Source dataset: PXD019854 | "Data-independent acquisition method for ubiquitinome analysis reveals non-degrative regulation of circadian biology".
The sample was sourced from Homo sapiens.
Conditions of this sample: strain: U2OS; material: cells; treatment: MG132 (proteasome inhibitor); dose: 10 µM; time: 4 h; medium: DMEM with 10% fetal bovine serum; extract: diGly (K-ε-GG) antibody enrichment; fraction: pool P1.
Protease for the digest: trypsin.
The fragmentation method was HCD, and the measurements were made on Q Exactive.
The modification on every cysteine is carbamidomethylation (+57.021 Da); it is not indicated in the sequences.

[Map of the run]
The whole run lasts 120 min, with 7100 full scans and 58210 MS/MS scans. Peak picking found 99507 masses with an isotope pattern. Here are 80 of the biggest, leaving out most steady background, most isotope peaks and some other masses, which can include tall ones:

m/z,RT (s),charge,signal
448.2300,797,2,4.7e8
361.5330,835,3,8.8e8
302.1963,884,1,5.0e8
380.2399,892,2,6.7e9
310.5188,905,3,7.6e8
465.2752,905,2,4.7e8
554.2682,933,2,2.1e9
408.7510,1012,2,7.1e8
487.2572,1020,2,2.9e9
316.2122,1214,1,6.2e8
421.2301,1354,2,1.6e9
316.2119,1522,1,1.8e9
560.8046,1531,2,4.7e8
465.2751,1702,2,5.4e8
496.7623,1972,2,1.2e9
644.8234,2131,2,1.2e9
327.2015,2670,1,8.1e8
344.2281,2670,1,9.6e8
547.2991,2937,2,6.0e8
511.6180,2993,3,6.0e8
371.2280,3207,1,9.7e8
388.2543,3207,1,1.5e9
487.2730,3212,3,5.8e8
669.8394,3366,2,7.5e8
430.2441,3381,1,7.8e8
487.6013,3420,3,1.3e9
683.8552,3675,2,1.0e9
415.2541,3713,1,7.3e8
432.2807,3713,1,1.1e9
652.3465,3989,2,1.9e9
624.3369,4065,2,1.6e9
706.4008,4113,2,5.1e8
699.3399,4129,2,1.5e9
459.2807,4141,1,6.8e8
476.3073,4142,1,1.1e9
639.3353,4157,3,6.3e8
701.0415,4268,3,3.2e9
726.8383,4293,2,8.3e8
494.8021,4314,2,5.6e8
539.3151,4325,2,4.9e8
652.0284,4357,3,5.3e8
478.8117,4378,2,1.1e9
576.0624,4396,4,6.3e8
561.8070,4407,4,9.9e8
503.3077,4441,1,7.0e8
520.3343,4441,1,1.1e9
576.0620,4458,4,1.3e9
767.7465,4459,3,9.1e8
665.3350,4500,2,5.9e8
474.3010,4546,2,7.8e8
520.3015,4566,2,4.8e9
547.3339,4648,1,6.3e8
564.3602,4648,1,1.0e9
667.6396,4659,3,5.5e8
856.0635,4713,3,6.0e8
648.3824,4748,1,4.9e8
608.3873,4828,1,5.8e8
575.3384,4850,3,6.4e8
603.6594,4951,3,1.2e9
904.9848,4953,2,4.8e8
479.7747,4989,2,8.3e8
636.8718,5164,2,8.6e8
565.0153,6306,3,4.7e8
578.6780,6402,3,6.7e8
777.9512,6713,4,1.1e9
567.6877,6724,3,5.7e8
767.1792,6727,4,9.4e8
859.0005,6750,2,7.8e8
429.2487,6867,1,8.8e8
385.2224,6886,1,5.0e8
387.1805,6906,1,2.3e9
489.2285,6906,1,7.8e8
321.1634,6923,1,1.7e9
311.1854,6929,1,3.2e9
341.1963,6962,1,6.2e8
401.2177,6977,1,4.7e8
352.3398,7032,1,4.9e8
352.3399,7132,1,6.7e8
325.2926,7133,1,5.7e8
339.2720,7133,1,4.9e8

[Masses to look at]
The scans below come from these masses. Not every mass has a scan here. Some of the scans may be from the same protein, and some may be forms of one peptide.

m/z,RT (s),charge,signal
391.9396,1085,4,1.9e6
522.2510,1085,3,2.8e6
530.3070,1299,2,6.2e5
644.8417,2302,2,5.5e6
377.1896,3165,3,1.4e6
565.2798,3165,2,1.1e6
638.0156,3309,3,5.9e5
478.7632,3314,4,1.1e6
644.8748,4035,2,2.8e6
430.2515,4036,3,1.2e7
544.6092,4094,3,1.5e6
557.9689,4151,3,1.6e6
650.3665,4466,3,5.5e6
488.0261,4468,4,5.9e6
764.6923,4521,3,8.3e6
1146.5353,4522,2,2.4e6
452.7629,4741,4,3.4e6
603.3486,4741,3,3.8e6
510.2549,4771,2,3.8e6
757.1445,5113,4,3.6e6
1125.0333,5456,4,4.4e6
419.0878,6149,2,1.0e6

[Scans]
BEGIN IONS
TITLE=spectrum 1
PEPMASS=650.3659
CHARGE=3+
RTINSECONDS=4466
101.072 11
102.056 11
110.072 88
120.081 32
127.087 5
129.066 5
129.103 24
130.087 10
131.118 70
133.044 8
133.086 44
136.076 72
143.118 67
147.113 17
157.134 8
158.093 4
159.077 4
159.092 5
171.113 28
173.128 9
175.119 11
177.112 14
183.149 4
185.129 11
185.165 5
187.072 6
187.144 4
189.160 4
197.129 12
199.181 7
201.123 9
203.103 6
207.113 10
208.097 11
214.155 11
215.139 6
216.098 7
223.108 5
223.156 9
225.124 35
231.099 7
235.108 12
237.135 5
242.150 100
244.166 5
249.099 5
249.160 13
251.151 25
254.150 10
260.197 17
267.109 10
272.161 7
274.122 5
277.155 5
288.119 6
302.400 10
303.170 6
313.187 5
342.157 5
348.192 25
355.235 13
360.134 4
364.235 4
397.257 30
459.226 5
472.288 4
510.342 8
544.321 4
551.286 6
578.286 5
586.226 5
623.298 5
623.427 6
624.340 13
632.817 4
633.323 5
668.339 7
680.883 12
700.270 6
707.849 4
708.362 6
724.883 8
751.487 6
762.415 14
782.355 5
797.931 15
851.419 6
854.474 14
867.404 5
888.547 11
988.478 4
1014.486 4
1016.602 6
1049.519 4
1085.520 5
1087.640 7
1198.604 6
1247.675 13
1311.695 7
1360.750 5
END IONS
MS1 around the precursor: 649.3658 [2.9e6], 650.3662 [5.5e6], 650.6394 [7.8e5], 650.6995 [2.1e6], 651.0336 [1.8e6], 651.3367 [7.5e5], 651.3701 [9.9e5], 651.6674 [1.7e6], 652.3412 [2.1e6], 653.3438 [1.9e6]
Interpreted peaks: 147.113: y1+; 260.197: y2+; 397.257: y3+; 510.342: y4+; 623.427: y5+; 751.487: y6+; 888.547: y7+; 1016.602: y8+; 1087.640: y9+; 544.321: y9++; 1247.675: y10+; 624.340: y10++; 1360.750: y11+; 680.883: y11++; 762.415: y12++; 797.931: y13++; 854.474: y14++; 242.150: b2+; 355.235: b3+; 1198.604: b10+; 129.103: y1-H2O+; 130.087: y1-NH3+; 225.124: b2-NH3+; 214.155: a2+; 157.134: int(LA-CO); 185.129: int(LA); 207.113: int(AY-CO); 223.156: int(IH-CO); 235.108: int(AY); 249.160: int(YI-CO); 251.151: int(IH); 274.122: int(IC); 277.155: int(YI); 313.187: int(QLA); 348.192: int(LAY); 360.134: int(CAQ); 364.235: int(LIH); 101.072: immonium Q; 110.072: immonium H; 133.044: immonium C(cam); 136.076: immonium Y
Putative peptide: LQLAYICAQHQLIHLK
Assignment confidence: 99%
Lower-ranked matches: none
From: HAUS augmin-like complex subunit 3 (HAUS3, Q68CZ6)

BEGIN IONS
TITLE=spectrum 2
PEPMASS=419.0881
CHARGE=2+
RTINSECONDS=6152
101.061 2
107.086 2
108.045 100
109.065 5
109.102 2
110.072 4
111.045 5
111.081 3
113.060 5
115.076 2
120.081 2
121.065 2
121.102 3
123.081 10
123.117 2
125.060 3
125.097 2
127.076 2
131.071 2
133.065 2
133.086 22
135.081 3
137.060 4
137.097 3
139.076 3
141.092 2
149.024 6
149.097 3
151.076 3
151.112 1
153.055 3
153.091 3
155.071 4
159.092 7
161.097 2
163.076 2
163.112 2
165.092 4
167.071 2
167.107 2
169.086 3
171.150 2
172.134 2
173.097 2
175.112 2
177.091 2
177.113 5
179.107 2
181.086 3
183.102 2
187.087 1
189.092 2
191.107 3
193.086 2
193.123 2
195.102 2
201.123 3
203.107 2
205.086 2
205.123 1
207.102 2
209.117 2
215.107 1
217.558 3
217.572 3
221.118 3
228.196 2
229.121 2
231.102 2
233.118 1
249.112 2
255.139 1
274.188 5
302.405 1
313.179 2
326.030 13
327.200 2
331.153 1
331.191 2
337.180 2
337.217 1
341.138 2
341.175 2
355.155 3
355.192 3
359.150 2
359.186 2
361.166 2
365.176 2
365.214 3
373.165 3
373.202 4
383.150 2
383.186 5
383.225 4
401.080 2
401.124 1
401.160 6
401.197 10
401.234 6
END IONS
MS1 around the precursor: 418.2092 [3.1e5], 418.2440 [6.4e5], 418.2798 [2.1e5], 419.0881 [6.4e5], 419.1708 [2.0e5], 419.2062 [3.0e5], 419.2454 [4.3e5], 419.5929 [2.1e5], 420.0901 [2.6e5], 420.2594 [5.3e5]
Interpreted peaks: no ion series assigned
Putative peptide: no confident match

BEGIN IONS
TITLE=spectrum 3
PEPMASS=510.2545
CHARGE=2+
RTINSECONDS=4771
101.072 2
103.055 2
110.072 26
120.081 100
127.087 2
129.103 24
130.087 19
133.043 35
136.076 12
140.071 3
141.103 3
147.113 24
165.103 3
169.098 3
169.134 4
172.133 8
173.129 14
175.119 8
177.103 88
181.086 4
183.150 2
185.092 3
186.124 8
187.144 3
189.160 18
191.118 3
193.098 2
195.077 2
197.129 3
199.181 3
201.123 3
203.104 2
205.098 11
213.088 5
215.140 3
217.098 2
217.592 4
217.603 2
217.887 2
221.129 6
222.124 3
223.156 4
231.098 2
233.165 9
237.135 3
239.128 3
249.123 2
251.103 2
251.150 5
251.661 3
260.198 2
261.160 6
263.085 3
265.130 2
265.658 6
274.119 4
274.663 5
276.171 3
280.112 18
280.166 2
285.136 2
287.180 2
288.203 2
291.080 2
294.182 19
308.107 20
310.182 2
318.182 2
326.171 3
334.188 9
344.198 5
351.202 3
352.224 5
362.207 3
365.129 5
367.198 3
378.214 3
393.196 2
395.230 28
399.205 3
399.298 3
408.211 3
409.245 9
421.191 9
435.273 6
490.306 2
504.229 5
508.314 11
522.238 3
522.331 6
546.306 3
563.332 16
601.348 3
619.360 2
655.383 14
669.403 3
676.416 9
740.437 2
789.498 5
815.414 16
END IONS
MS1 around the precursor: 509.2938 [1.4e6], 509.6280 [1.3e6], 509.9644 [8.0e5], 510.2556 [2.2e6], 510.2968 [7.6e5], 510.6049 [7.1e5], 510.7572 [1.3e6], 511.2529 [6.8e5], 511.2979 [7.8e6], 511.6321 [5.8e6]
Interpreted peaks: 147.113: y1+; 294.182: y2+; 395.230: y3+; 508.314: y4+; 655.383: y5+; 815.414: y6+; 408.211: y6++; 205.098: b2+; 365.129: b3+; 129.103: y1-H2O+; 130.087: y1-NH3+; 276.171: y2-H2O+; 490.306: y4-H2O+; 399.205: y6-H2O++; 177.103: a2+; 187.144: int(IT-CO); 197.129: int(IT-H2O); 215.140: int(IT); 221.129: int(TF-CO); 233.165: int(FI-CO); 249.123: int(TF); 261.160: int(FI); 280.112: int(FC-CO); 308.107: int(FC); 344.198: int(FIT-H2O); 362.207: int(FIT); 421.191: int(CFI); 522.238: int(CFIT); 120.081: immonium F; 133.043: immonium C(cam)
Putative peptide: GFCFITFK
Assignment confidence: 99%
Lower-ranked matches: none
From: Heterogeneous nuclear ribonucleoprotein D0 (HNRNPD, Q14103)
Further peaks fit a co-eluting peptide: ETLIQFLR (2+), giving 175.119: y1+; 231.098: b2+; 288.203: y2+; 435.273: y3+; 563.332: y4+; 676.416: y5+; 789.498: y6+

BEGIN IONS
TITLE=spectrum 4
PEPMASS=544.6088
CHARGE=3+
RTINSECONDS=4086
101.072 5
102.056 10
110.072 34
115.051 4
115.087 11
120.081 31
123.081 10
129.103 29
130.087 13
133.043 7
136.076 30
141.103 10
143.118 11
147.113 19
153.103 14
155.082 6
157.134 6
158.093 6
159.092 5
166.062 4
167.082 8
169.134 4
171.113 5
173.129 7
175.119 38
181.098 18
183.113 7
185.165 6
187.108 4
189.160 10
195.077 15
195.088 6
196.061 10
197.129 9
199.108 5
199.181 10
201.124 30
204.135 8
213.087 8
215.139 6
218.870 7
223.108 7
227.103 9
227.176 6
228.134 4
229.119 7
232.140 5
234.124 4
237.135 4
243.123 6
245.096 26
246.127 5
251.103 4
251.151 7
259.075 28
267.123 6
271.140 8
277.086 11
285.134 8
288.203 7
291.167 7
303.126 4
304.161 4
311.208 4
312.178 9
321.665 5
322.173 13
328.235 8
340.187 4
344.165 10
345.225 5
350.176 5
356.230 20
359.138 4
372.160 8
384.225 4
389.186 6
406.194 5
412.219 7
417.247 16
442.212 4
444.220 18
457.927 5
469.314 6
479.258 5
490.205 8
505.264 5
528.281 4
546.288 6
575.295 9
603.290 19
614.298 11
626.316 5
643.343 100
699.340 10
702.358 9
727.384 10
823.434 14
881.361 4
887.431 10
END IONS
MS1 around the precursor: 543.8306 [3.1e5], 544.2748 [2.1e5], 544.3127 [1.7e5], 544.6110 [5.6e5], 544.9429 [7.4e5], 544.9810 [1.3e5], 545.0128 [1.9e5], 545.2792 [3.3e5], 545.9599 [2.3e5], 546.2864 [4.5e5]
Interpreted peaks: 175.119: y1+; 304.161: y2+; 417.247: y3+; 546.288: y4+; 643.343: y5+; 322.173: y5++; 887.431: y7+; 444.220: y7++; 277.086: b2+; 158.093: y1-NH3+; 528.281: y4-H2O+; 626.316: y5-NH3+; 823.434: y7-CH4SO+; 412.219: y7-CH4SO++; 213.087: b2-CH4SO+; 259.075: b2-H2O+; 372.160: b3-H2O+; 614.298: b4-H2O+; 727.384: b5-H2O+; 102.056: a1+; 340.187: int(PEL); 469.314: int(IK[GG]I)
Putative peptide: EM[Oxidation]IK[GG]IPM[Oxidation]PELER
Assignment confidence: 99%
Lower-ranked matches: none
From: Phosphatidylcholine:ceramide cholinephosphotransferase 1 (SGMS1, Q86VZ5)

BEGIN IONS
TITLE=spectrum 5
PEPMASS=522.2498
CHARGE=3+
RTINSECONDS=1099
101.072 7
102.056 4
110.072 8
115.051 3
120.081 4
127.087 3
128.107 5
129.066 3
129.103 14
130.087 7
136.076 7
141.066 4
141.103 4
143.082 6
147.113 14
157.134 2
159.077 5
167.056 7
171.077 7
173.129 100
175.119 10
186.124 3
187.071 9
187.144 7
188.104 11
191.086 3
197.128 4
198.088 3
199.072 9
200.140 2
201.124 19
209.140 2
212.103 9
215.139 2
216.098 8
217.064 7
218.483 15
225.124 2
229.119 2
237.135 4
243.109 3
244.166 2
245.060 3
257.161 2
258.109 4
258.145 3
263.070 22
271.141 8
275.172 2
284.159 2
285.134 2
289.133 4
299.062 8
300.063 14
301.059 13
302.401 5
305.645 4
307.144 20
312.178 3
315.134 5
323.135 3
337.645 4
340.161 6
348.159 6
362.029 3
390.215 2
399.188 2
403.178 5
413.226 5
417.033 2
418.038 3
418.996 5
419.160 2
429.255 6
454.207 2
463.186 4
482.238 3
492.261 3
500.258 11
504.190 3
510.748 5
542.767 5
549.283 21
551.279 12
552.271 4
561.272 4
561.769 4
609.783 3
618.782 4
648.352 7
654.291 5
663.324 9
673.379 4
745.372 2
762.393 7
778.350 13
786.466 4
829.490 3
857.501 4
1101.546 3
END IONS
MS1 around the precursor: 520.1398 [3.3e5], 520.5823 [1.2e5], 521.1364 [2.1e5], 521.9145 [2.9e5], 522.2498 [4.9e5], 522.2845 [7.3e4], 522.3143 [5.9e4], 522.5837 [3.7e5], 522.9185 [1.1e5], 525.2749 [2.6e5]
Interpreted peaks: 175.119: y1+; 312.178: y2+; 413.226: y3+; 500.258: y4+; 663.324: y5+; 778.350: y6+; 510.748: y7++; 561.272: y8++; 618.782: y9++; 216.098: b2+; 552.271: y8-H2O++; 609.783: y9-H2O++; 198.088: b2-H2O+; 199.072: b2-NH3+; 188.104: a2+; 110.072: immonium H; 136.076: immonium Y; 561.769: y8++ isotope
Putative peptide: NTIDTK[GG]DYSTHR
Assignment confidence: 99%
Lower-ranked matches: none
From: HAUS augmin-like complex subunit 3 (HAUS3, Q68CZ6)

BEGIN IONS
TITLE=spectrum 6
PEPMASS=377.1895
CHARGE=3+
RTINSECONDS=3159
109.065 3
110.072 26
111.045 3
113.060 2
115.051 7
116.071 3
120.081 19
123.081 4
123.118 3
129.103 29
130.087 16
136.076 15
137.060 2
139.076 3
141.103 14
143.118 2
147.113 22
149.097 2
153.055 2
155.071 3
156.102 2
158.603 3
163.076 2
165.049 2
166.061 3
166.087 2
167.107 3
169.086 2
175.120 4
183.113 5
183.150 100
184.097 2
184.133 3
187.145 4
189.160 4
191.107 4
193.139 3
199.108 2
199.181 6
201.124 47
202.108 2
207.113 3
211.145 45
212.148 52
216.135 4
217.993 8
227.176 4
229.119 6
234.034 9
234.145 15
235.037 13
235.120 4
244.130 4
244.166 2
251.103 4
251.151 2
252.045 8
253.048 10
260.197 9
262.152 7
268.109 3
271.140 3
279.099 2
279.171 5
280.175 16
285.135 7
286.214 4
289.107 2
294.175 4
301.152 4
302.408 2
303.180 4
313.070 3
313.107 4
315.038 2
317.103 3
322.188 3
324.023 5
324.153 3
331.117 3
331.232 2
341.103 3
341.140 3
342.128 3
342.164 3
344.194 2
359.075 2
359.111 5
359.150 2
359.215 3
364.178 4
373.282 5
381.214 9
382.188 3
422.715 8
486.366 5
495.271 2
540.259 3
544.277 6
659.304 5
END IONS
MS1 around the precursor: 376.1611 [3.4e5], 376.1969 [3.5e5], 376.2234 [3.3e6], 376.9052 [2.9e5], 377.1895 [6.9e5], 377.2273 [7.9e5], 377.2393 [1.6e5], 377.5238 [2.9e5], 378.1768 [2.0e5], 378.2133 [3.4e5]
Interpreted peaks: 147.113: y1+; 234.145: y2+; 381.214: y3+; 544.277: y4+; 659.304: y5+; 301.152: y6+++; 229.119: b2+; 129.103: y1-H2O+; 130.087: y1-NH3+; 216.135: y2-H2O+; 285.135: b4-NH3++; 201.124: a2+; 120.081: immonium F; 136.076: immonium Y
Putative peptide: DLK[GG]DYFSK
Assignment confidence: 95%
Lower-ranked matches: none
From: Heterogeneous nuclear ribonucleoprotein D0 (HNRNPD, Q14103)

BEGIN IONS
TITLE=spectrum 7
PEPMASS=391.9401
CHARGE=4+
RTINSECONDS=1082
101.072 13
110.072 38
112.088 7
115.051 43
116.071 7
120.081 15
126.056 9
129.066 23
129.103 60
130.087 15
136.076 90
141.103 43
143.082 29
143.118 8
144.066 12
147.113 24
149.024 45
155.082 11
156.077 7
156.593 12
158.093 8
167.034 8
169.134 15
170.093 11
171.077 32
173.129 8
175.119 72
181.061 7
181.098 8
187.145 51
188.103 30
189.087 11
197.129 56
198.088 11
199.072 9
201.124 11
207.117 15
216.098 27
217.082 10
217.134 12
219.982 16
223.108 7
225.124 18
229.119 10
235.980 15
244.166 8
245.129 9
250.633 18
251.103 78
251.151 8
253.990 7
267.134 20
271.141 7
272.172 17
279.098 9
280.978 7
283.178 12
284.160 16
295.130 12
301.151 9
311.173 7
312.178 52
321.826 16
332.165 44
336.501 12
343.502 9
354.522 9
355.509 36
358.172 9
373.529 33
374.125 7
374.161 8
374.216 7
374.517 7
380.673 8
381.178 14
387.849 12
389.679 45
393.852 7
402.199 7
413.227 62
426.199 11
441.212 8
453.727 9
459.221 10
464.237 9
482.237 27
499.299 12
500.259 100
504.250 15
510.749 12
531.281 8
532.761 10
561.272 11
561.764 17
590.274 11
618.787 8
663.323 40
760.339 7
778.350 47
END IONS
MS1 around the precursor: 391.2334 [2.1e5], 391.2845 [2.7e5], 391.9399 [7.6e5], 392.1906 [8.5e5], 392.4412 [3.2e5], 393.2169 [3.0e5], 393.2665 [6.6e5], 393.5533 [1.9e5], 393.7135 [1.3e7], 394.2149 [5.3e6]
The same neutral mass as scan 5, at another charge and at about the same time. Shared peaks include that scan's y2+, y3+, y4+, y5+, y6+, y7++, y8++ and y9++.
Interpreted peaks: 175.119: y1+; 312.178: y2+; 156.593: y2++; 413.227: y3+; 207.117: y3++; 500.259: y4+; 250.633: y4++; 663.323: y5+; 332.165: y5++; 778.350: y6+; 389.679: y6++; 510.749: y7++; 561.272: y8++; 374.517: y8+++; 618.787: y9++; 216.098: b2+; 158.093: y1-NH3+; 760.339: y6-H2O+; 380.673: y6-H2O++; 198.088: b2-H2O+; 199.072: b2-NH3+; 311.173: b3-H2O+; 426.199: b4-H2O+; 188.103: a2+; 171.077: int(ST-H2O); 189.087: int(ST); 201.124: int(ID-CO); 217.082: int(DT); 223.108: int(YS-CO); 229.119: int(ID); 251.103: int(YS); 279.098: int(DY); 358.172: int(K[GG]D); 441.212: int(DTK[GG]-H2O); 459.221: int(DTK[GG]); 110.072: immonium H; 112.088: immonium R-NH3; 136.076: immonium Y
Putative peptide: NTIDTK[GG]DYSTHR
Assignment confidence: 99%
Lower-ranked matches: none
From: HAUS augmin-like complex subunit 3 (HAUS3, Q68CZ6)

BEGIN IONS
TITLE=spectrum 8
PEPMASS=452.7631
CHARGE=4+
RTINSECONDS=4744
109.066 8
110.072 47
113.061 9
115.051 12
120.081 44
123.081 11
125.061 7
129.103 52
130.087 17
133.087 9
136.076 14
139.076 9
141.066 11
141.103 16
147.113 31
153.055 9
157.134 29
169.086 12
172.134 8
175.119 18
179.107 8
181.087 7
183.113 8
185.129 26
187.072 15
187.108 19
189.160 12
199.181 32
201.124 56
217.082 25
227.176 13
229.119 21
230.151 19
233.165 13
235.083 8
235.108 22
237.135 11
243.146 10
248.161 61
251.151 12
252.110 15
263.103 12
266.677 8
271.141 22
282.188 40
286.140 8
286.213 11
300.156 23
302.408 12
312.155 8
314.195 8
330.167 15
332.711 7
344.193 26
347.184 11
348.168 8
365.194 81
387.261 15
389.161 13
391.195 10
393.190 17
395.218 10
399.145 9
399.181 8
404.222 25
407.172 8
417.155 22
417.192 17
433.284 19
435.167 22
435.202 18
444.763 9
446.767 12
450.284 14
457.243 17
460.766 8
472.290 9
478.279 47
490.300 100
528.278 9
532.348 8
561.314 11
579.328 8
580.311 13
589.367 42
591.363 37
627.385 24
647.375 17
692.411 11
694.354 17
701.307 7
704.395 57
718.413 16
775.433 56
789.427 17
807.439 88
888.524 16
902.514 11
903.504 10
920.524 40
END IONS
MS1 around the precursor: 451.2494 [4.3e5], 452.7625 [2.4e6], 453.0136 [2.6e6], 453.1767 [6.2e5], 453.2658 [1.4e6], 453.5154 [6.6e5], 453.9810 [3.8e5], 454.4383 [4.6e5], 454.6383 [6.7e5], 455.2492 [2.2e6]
Interpreted peaks: 147.113: y1+; 248.161: y2+; 490.300: y3+; 589.367: y4+; 704.395: y5+; 775.433: y6+; 888.524: y7+; 444.763: y7++; 365.194: b3+; 478.279: b4+; 591.363: b5+; 692.411: b6+; 807.439: b7+; 404.222: b7++; 920.524: b8+; 460.766: b8++; 129.103: y1-H2O+; 130.087: y1-NH3+; 230.151: y2-H2O+; 472.290: y3-H2O+; 347.184: b3-H2O+; 348.168: b3-NH3+; 789.427: b7-H2O+; 395.218: b7-H2O++; 902.514: b8-H2O+; 903.504: b8-NH3+; 450.284: a4+; 157.134: int(LA-CO); 185.129: int(LA); 187.072: int(AD); 199.181: int(LL-CO); 201.124: int(DI-CO); 217.082: int(TD); 227.176: int(LL); 229.119: int(DI); 251.151: int(HL); 252.110: int(NH); 286.140: int(ADV); 300.156: int(LAD); 312.155: int(LTD-H2O); 330.167: int(LTD); 344.193: int(K[GG]T); 457.243: int(DVK[GG]); 528.278: int(ADVK[GG]); 110.072: immonium H
Putative peptide: LNHLLTDILADVK[GG]TK
Assignment confidence: 99%
Lower-ranked matches: none
From: HAUS augmin-like complex subunit 3 (HAUS3, Q68CZ6)

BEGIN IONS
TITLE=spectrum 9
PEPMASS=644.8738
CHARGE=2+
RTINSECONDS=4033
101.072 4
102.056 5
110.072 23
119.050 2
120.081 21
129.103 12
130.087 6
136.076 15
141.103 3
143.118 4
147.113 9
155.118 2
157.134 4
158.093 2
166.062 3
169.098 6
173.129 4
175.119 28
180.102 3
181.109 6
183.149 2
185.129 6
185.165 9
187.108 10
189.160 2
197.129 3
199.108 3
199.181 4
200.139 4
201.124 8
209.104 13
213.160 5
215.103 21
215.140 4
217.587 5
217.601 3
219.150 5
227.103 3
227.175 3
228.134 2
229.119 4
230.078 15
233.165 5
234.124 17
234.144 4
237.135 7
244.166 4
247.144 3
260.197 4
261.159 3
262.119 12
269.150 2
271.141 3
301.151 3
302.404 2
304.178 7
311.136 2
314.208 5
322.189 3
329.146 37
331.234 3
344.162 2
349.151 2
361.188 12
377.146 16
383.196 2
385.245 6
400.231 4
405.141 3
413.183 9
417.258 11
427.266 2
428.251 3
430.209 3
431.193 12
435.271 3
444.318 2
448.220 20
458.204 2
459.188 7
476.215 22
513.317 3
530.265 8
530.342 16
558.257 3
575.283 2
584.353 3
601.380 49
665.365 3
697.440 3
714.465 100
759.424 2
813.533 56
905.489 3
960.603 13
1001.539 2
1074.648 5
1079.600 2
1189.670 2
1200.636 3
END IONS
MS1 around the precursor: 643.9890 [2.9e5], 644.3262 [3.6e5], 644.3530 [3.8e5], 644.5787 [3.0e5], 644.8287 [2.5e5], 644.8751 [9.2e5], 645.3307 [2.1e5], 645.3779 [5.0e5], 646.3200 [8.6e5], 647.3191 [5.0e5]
Interpreted peaks: 175.119: y1+; 417.258: y2+; 530.342: y3+; 601.380: y4+; 714.465: y5+; 813.533: y6+; 960.603: y7+; 1074.648: y8+; 1189.670: y9+; 215.103: b2+; 329.146: b3+; 476.215: b4+; 575.283: b5+; 158.093: y1-NH3+; 400.231: y2-NH3+; 513.317: y3-NH3+; 584.353: y4-NH3+; 697.440: y5-NH3+; 311.136: b3-H2O+; 458.204: b4-H2O+; 459.188: b4-NH3+; 558.257: b5-NH3+; 187.108: a2+; 301.151: a3+; 448.220: a4+; 157.134: int(IA-CO); 185.129: int(IA); 185.165: int(VI-CO); 213.160: int(VI); 219.150: int(FV-CO); 230.078: int(DN); 234.124: int(NF-CO); 247.144: int(FV); 262.119: int(NF); 361.188: int(NFV); 377.146: int(DNF); 427.266: int(ALK[GG]); 120.081: immonium F
Putative peptide: VDNFVIALK[GG]R
Assignment confidence: 99%
Lower-ranked matches: none
From: Guanine nucleotide exchange factor subunit RIC1 (RIC1, Q4ADV7)

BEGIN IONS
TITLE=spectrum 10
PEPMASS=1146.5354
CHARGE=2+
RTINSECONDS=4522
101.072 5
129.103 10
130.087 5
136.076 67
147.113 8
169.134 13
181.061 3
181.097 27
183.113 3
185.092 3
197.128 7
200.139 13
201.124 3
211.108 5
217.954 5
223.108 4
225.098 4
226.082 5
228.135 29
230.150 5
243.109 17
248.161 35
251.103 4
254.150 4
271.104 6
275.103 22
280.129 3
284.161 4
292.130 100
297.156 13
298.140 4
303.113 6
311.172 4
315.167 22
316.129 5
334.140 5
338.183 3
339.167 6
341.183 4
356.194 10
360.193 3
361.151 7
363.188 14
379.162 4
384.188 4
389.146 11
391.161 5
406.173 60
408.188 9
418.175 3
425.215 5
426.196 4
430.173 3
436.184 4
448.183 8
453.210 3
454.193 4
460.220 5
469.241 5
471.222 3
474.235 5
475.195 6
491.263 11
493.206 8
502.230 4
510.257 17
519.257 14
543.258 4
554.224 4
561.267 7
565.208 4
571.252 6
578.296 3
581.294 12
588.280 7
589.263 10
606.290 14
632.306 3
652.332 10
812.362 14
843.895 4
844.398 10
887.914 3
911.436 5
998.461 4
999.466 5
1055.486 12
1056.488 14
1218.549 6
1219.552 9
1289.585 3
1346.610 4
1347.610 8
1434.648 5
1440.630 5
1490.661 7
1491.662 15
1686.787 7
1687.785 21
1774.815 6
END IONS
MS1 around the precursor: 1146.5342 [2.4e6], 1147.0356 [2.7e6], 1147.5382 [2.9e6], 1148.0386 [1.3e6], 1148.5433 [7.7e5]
Interpreted peaks: 147.113: y1+; 248.161: y2+; 363.188: y3+; 510.257: y4+; 581.294: y5+; 652.332: y6+; 812.362: y7+; 911.436: y8+; 998.461: y9+; 1055.486: y10+; 1218.549: y11+; 1289.585: y12+; 1346.610: y13+; 1490.661: y15+; 1686.787: y17+; 843.895: y17++; 292.130: b2+; 406.173: b3+; 519.257: b4+; 606.290: b5+; 129.103: y1-H2O+; 130.087: y1-NH3+; 230.150: y2-H2O+; 1056.488: y21-NH3++; 275.103: b2-NH3+; 389.146: b3-NH3+; 502.230: b4-NH3+; 588.280: b5-H2O+; 589.263: b5-NH3+; 491.263: a4+; 578.296: a5+; 169.134: int(PV-CO); 183.113: int(LS-H2O); 185.092: int(SP); 197.128: int(PV); 200.139: int(NL-CO); 201.124: int(LS); 228.135: int(NL); 243.109: int(QN); 254.150: int(PVG); 284.161: int(SPV); 297.156: int(NLS-H2O); 303.113: int(CAA); 315.167: int(NLS); 334.140: int(AFD); 341.183: int(SPVG); 356.194: int(QNL); 379.162: int(SGAY); 418.175: int(SVCA); 469.241: int(PVGSGA); 101.072: immonium Q; 136.076: immonium Y; 1219.552: y11+ isotope
Putative peptide: YQNLSPVGSGAYGSVCAAFDTK
Assignment confidence: 99%
Lower-ranked matches: none
From: Mitogen-activated protein kinase 14 (MAPK14, Q16539)

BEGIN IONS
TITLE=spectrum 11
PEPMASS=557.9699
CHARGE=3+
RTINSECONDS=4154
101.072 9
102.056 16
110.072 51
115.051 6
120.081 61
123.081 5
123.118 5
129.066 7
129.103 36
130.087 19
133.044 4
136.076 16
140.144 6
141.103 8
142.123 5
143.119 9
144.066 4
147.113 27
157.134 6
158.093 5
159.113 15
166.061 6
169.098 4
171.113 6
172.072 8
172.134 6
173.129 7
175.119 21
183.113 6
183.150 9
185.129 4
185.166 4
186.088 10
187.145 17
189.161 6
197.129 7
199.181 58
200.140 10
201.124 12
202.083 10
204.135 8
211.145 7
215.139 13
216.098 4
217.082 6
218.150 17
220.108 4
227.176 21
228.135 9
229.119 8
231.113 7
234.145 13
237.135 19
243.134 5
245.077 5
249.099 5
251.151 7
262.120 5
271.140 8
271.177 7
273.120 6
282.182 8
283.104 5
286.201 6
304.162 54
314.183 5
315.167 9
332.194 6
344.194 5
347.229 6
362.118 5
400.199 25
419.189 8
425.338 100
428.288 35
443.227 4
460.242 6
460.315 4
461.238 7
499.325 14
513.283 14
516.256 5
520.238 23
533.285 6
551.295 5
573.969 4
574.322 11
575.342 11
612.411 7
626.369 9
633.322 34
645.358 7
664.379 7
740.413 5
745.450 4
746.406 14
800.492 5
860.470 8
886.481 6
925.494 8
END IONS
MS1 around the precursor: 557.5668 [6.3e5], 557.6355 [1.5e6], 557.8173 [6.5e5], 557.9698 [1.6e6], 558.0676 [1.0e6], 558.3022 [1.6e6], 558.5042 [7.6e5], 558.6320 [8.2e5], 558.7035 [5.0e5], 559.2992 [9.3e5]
Interpreted peaks: 147.113: y1+; 204.135: y2+; 332.194: y3+; 461.238: y4+; 574.322: y5+; 645.358: y6+; 746.406: y7+; 551.295: b5+; 664.379: b6+; 925.494: b8+; 129.103: y1-H2O+; 130.087: y1-NH3+; 314.183: y3-H2O+; 315.167: y3-NH3+; 443.227: y4-H2O+; 249.099: b2-NH3+; 533.285: b5-H2O+; 101.072: a1+; 102.056: immonium E; 110.072: immonium H; 120.081: immonium F
Putative peptide: QHATLLFNTALEQGK via the M+1 peak
Assignment confidence: 99%
Lower-ranked matches: none
From: Guanine nucleotide exchange factor subunit RIC1 (RIC1, Q4ADV7)

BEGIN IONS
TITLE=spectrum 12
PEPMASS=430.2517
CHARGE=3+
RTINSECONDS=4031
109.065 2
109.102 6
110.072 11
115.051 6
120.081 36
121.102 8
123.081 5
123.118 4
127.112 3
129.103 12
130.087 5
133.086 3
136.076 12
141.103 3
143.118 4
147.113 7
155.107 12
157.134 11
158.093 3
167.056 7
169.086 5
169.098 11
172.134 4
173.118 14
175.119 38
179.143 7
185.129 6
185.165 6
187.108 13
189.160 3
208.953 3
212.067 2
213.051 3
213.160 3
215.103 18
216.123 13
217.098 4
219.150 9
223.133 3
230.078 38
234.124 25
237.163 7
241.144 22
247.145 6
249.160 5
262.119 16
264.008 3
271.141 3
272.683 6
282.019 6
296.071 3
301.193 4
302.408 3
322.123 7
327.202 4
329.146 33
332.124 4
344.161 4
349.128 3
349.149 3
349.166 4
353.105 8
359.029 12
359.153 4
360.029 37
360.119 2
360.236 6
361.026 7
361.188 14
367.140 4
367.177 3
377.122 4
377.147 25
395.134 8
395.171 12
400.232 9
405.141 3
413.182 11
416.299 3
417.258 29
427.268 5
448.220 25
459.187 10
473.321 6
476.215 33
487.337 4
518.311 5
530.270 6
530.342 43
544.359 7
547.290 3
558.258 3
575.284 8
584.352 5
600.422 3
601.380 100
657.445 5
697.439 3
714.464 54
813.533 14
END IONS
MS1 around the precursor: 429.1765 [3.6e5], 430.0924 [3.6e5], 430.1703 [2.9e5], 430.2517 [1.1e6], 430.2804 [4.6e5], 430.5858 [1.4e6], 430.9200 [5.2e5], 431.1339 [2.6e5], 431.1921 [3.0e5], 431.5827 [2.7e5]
The same neutral mass as scan 9, in a different charge state and at about the same time. Recurring here: scan 9's b4+, b5+, y1+, y2+, y3+, y4+, y5+ and y6+.
Interpreted peaks: 175.119: y1+; 417.258: y2+; 530.342: y3+; 601.380: y4+; 301.193: y4++; 714.464: y5+; 813.533: y6+; 215.103: b2+; 329.146: b3+; 476.215: b4+; 575.284: b5+; 158.093: y1-NH3+; 400.232: y2-NH3+; 584.352: y4-NH3+; 697.439: y5-NH3+; 459.187: b4-NH3+; 558.258: b5-NH3+; 187.108: a2+; 448.220: a4+; 547.290: a5+; 157.134: int(IA-CO); 185.129: int(IA); 185.165: int(VI-CO); 213.160: int(VI); 219.150: int(FV-CO); 230.078: int(DN); 234.124: int(NF-CO); 247.145: int(FV); 262.119: int(NF); 361.188: int(NFV); 377.147: int(DNF); 427.268: int(ALK[GG]); 120.081: immonium F
Putative peptide: VDNFVIALK[GG]R
Assignment confidence: 99%
Lower-ranked matches: none
From: Guanine nucleotide exchange factor subunit RIC1 (RIC1, Q4ADV7)

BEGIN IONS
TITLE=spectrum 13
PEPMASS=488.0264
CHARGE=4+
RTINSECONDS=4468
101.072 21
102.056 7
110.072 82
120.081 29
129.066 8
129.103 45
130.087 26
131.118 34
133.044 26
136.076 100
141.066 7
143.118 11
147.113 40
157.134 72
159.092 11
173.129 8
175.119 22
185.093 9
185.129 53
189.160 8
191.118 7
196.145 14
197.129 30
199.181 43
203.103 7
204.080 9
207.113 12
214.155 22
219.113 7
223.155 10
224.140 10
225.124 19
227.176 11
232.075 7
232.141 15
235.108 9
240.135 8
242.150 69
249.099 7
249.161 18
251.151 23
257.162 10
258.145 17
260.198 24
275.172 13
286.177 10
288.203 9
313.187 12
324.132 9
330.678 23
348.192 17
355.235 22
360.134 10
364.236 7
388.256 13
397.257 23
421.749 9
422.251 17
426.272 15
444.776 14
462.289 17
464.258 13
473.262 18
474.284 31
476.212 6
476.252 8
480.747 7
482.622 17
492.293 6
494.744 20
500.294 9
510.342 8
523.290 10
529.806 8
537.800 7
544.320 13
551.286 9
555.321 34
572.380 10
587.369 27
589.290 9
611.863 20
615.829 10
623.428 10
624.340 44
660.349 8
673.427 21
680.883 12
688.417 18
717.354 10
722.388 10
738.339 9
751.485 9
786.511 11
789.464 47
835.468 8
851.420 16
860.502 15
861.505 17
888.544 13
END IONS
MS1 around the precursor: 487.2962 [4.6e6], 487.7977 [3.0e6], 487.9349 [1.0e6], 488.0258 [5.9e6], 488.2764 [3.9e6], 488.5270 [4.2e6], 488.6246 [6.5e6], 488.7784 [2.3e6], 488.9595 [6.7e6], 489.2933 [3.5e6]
Same neutral mass as scan 1, at another charge and at about the same time. Recurring here: that scan's y3+, y4+, y5+, y6+, y7+, y9++, y10++ and y11++.
Interpreted peaks: 147.113: y1+; 260.198: y2+; 397.257: y3+; 510.342: y4+; 623.428: y5+; 751.485: y6+; 888.544: y7+; 444.776: y7++; 544.320: y9++; 624.340: y10++; 680.883: y11++; 242.150: b2+; 355.235: b3+; 426.272: b4+; 129.103: y1-H2O+; 130.087: y1-NH3+; 500.294: y8-NH3++; 615.829: y10-NH3++; 224.140: b2-H2O+; 225.124: b2-NH3+; 214.155: a2+; 313.187: int(QLA); 348.192: int(LAY); 360.134: int(CAQ); 364.236: int(LIH); 476.252: int(QLAY); 492.293: int(HQLI); 101.072: immonium Q; 110.072: immonium H; 133.044: immonium C(cam); 136.076: immonium Y
Putative peptide: LQLAYICAQHQLIHLK
Assignment confidence: 99%
Lower-ranked matches: none
From: HAUS augmin-like complex subunit 3 (HAUS3, Q68CZ6)

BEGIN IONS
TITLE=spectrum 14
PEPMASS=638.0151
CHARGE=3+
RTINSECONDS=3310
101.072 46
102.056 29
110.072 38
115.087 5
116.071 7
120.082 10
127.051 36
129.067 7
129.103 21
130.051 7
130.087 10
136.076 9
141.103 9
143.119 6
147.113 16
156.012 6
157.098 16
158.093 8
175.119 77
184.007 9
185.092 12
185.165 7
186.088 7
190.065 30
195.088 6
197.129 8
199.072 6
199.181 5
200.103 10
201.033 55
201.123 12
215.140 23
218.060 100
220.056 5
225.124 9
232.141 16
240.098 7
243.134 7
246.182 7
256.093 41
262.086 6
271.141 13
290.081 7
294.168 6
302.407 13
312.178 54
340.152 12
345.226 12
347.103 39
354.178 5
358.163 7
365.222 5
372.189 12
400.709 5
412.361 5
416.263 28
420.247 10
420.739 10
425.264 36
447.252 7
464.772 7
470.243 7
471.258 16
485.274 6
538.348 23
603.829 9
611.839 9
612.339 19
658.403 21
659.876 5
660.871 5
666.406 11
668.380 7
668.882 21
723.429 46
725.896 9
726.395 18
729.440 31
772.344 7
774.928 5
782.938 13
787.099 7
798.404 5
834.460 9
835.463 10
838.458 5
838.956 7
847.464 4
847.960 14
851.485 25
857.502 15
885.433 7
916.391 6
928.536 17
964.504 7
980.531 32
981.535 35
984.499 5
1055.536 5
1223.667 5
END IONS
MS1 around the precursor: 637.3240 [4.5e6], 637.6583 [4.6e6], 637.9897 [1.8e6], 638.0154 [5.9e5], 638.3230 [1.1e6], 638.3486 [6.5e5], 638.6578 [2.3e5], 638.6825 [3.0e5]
Interpreted peaks: 175.119: y1+; 232.141: y2+; 345.226: y3+; 416.263: y4+; 658.403: y5+; 729.440: y6+; 365.222: y6++; 857.502: y7+; 928.536: y8+; 464.772: y8++; 185.092: b2+; 772.344: b6+; 885.433: b7+; 984.499: b8+; 1055.536: b9+; 158.093: y1-NH3+; 420.739: y7-NH3++; 157.098: a2+; 101.072: immonium Q; 102.056: immonium E
Putative peptide: SPTDK[GG]ELVAQAK[GG]ALGR
Assignment confidence: 85%
Lower-ranked matches: none
From: Bcl-2-related ovarian killer protein (BOK, Q9UMX3)

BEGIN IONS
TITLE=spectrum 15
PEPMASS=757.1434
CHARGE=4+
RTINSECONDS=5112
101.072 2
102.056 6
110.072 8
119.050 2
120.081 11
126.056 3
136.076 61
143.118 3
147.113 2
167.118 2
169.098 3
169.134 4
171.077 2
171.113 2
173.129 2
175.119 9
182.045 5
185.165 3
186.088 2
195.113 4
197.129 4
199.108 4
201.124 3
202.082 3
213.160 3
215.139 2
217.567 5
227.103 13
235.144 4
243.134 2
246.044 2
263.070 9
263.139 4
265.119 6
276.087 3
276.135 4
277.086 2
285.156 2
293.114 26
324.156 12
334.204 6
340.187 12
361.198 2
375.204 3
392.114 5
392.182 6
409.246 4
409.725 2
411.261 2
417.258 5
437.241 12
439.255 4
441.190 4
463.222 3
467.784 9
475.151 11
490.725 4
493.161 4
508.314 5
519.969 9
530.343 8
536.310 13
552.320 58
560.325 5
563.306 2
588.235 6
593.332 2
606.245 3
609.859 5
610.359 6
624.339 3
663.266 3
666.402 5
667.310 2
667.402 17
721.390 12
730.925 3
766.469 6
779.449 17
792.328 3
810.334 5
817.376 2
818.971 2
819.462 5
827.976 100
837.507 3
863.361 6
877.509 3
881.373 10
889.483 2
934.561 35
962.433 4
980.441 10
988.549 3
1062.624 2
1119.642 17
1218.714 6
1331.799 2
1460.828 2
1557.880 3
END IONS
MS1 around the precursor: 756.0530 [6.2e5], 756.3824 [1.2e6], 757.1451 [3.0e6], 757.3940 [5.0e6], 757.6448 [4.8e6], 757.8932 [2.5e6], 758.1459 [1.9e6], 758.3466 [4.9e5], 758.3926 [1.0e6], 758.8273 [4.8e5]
Interpreted peaks: 175.119: y1+; 417.258: y2+; 530.343: y3+; 667.402: y4+; 334.204: y4++; 766.469: y5+; 837.507: y6+; 934.561: y7+; 467.784: y7++; 1062.624: y8+; 1119.642: y9+; 560.325: y9++; 1218.714: y10+; 609.859: y10++; 1331.799: y11+; 666.402: y11++; 1460.828: y12+; 730.925: y12++; 1557.880: y13+; 779.449: y13++; 519.969: y13+++; 827.976: y14++; 552.320: y14+++; 877.509: y15++; 263.070: b2+; 392.114: b3+; 493.161: b4+; 606.245: b5+; 663.266: b6+; 810.334: b7+; 881.373: b8+; 980.441: b9+; 818.971: y14-H2O++; 819.462: y14-NH3++; 475.151: b4-H2O+; 588.235: b5-H2O+; 792.328: b7-H2O+; 817.376: b8-CH4SO+; 863.361: b8-H2O+; 962.433: b9-H2O+; 143.118: int(IG-CO); 167.118: int(PP-CO); 169.098: int(PA); 169.134: int(VP-CO); 171.113: int(IG); 185.165: int(LV-CO); 186.088: int(GQ); 195.113: int(PP); 197.129: int(VP); 199.108: int(PE-CO); 213.160: int(LV); 215.139: int(TI); 227.103: int(PE); 235.144: int(VY-CO); 243.134: int(EL); 263.139: int(VY); 265.119: int(YE-CO); 276.135: int(GFA); 277.086: int(M[Oxidation]E); 285.156: int(VGQ); 293.114: int(YE); 324.156: int(PPE); 340.187: int(PEL); 375.204: int(GFAV); 392.182: int(VYE); 437.241: int(PPEL); 439.255: int(PELV); 463.222: int(AVYE); 536.310: int(PPELV); 593.332: int(PPELVG); 624.339: int(PELVGQ); 101.072: immonium Q; 102.056: immonium E; 110.072: immonium H; 120.081: immonium F; 136.076: immonium Y; 610.359: y10++ isotope
Putative peptide: DM[Oxidation]ETIGFAVYEVPPELVGQPAVHLK[GG]R
Assignment confidence: 99%
Lower-ranked matches: none
From: Calpain-1 catalytic subunit (CAPN1, P07384)

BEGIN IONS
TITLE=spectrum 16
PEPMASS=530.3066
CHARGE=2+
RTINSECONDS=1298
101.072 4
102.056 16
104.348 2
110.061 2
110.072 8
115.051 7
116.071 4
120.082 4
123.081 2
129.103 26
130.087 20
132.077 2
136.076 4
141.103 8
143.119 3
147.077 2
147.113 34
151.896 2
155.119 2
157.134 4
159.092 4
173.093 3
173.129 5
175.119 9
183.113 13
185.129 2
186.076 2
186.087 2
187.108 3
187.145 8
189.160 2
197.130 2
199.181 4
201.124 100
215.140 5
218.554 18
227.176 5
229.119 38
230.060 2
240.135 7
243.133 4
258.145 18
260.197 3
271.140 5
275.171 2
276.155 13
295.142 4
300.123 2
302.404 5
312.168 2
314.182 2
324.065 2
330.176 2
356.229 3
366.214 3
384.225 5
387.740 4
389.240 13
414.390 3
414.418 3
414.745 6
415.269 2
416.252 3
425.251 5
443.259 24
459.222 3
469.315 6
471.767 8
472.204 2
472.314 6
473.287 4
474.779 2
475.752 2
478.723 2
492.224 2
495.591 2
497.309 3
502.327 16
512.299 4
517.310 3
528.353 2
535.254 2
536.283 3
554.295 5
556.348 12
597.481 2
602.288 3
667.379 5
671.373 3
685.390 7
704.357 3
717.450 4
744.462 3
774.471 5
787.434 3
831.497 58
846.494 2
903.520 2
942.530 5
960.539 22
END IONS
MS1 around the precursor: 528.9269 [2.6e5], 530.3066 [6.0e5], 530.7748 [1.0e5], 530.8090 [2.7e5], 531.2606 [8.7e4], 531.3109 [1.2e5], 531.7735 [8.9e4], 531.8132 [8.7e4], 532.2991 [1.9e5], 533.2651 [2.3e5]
Interpreted peaks: 147.113: y1+; 276.155: y2+; 389.240: y3+; 502.327: y4+; 744.462: y5+; 831.497: y6+; 416.252: y6++; 960.539: y7+; 229.119: b2+; 671.373: b5+; 129.103: y1-H2O+; 130.087: y1-NH3+; 258.145: y2-H2O+; 942.530: y7-H2O+; 471.767: y7-H2O++; 201.124: a2+; 199.181: int(LI-CO); 215.140: int(IE-CO); 227.176: int(LI); 243.133: int(IE); 312.168: int(SK[GG]-H2O); 330.176: int(SK[GG]); 356.229: int(K[GG]L); 425.251: int(SK[GG]L-H2O); 443.259: int(SK[GG]L); 459.222: int(ESK[GG]); 469.315: int(K[GG]LI); 556.348: int(SK[GG]LI); 102.056: immonium E
Putative peptide: VESK[GG]LIEK
Assignment confidence: 99%
Lower-ranked matches: none
From: Shieldin complex subunit 2 (SHLD2, Q86V20)

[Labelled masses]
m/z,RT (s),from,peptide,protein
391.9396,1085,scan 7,NTIDTK[GG]DYSTHR,HAUS3
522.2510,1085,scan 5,NTIDTK[GG]DYSTHR,HAUS3
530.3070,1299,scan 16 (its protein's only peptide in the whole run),VESK[GG]LIEK,SHLD2 (rests on one peptide)
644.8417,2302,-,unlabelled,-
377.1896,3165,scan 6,DLK[GG]DYFSK,HNRNPD
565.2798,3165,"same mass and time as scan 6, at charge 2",DLK[GG]DYFSK,HNRNPD
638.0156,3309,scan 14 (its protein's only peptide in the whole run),SPTDK[GG]ELVAQAK[GG]ALGR,BOK (rests on one peptide)
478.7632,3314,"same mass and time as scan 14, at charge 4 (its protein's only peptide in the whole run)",SPTDK[GG]ELVAQAK[GG]ALGR,BOK (rests on one peptide)
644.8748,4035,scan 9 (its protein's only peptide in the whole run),VDNFVIALK[GG]R,RIC1 (rests on one peptide)
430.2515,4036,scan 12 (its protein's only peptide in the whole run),VDNFVIALK[GG]R,RIC1 (rests on one peptide)
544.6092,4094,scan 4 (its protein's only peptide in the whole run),EM[Oxidation]IK[GG]IPM[Oxidation]PELER,SGMS1 (rests on one peptide)
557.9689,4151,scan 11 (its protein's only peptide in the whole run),QHATLLFNTALEQGK via the M+1 peak,RIC1 (rests on one peptide)
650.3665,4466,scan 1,LQLAYICAQHQLIHLK,HAUS3
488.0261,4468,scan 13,LQLAYICAQHQLIHLK,HAUS3
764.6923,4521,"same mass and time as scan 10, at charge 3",YQNLSPVGSGAYGSVCAAFDTK,MAPK14
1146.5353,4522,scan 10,YQNLSPVGSGAYGSVCAAFDTK,MAPK14
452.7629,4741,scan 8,LNHLLTDILADVK[GG]TK,HAUS3
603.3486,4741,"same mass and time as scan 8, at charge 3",LNHLLTDILADVK[GG]TK,HAUS3
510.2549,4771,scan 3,GFCFITFK,HNRNPD
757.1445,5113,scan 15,DM[Oxidation]ETIGFAVYEVPPELVGQPAVHLK[GG]R,CAPN1
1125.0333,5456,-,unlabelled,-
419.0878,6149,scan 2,unlabelled,-

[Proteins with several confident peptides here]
- Scans 1, 5, 7, 8 and 13: 3 peptides of HAUS augmin-like complex subunit 3 (HAUS3, Q68CZ6). These scans cover residues 265-280, 439-450 and 542-556 of its 603 residues.
- Scans 3 and 6: 2 peptides of Heterogeneous nuclear ribonucleoprotein D0 (HNRNPD, Q14103). These scans cover residues 112-119 and 224-231 of its 355 residues.
- Scans 9, 11 and 12: 2 peptides of Guanine nucleotide exchange factor subunit RIC1 (RIC1, Q4ADV7). These scans cover residues 957-971 and 1104-1113 of its 1423 residues.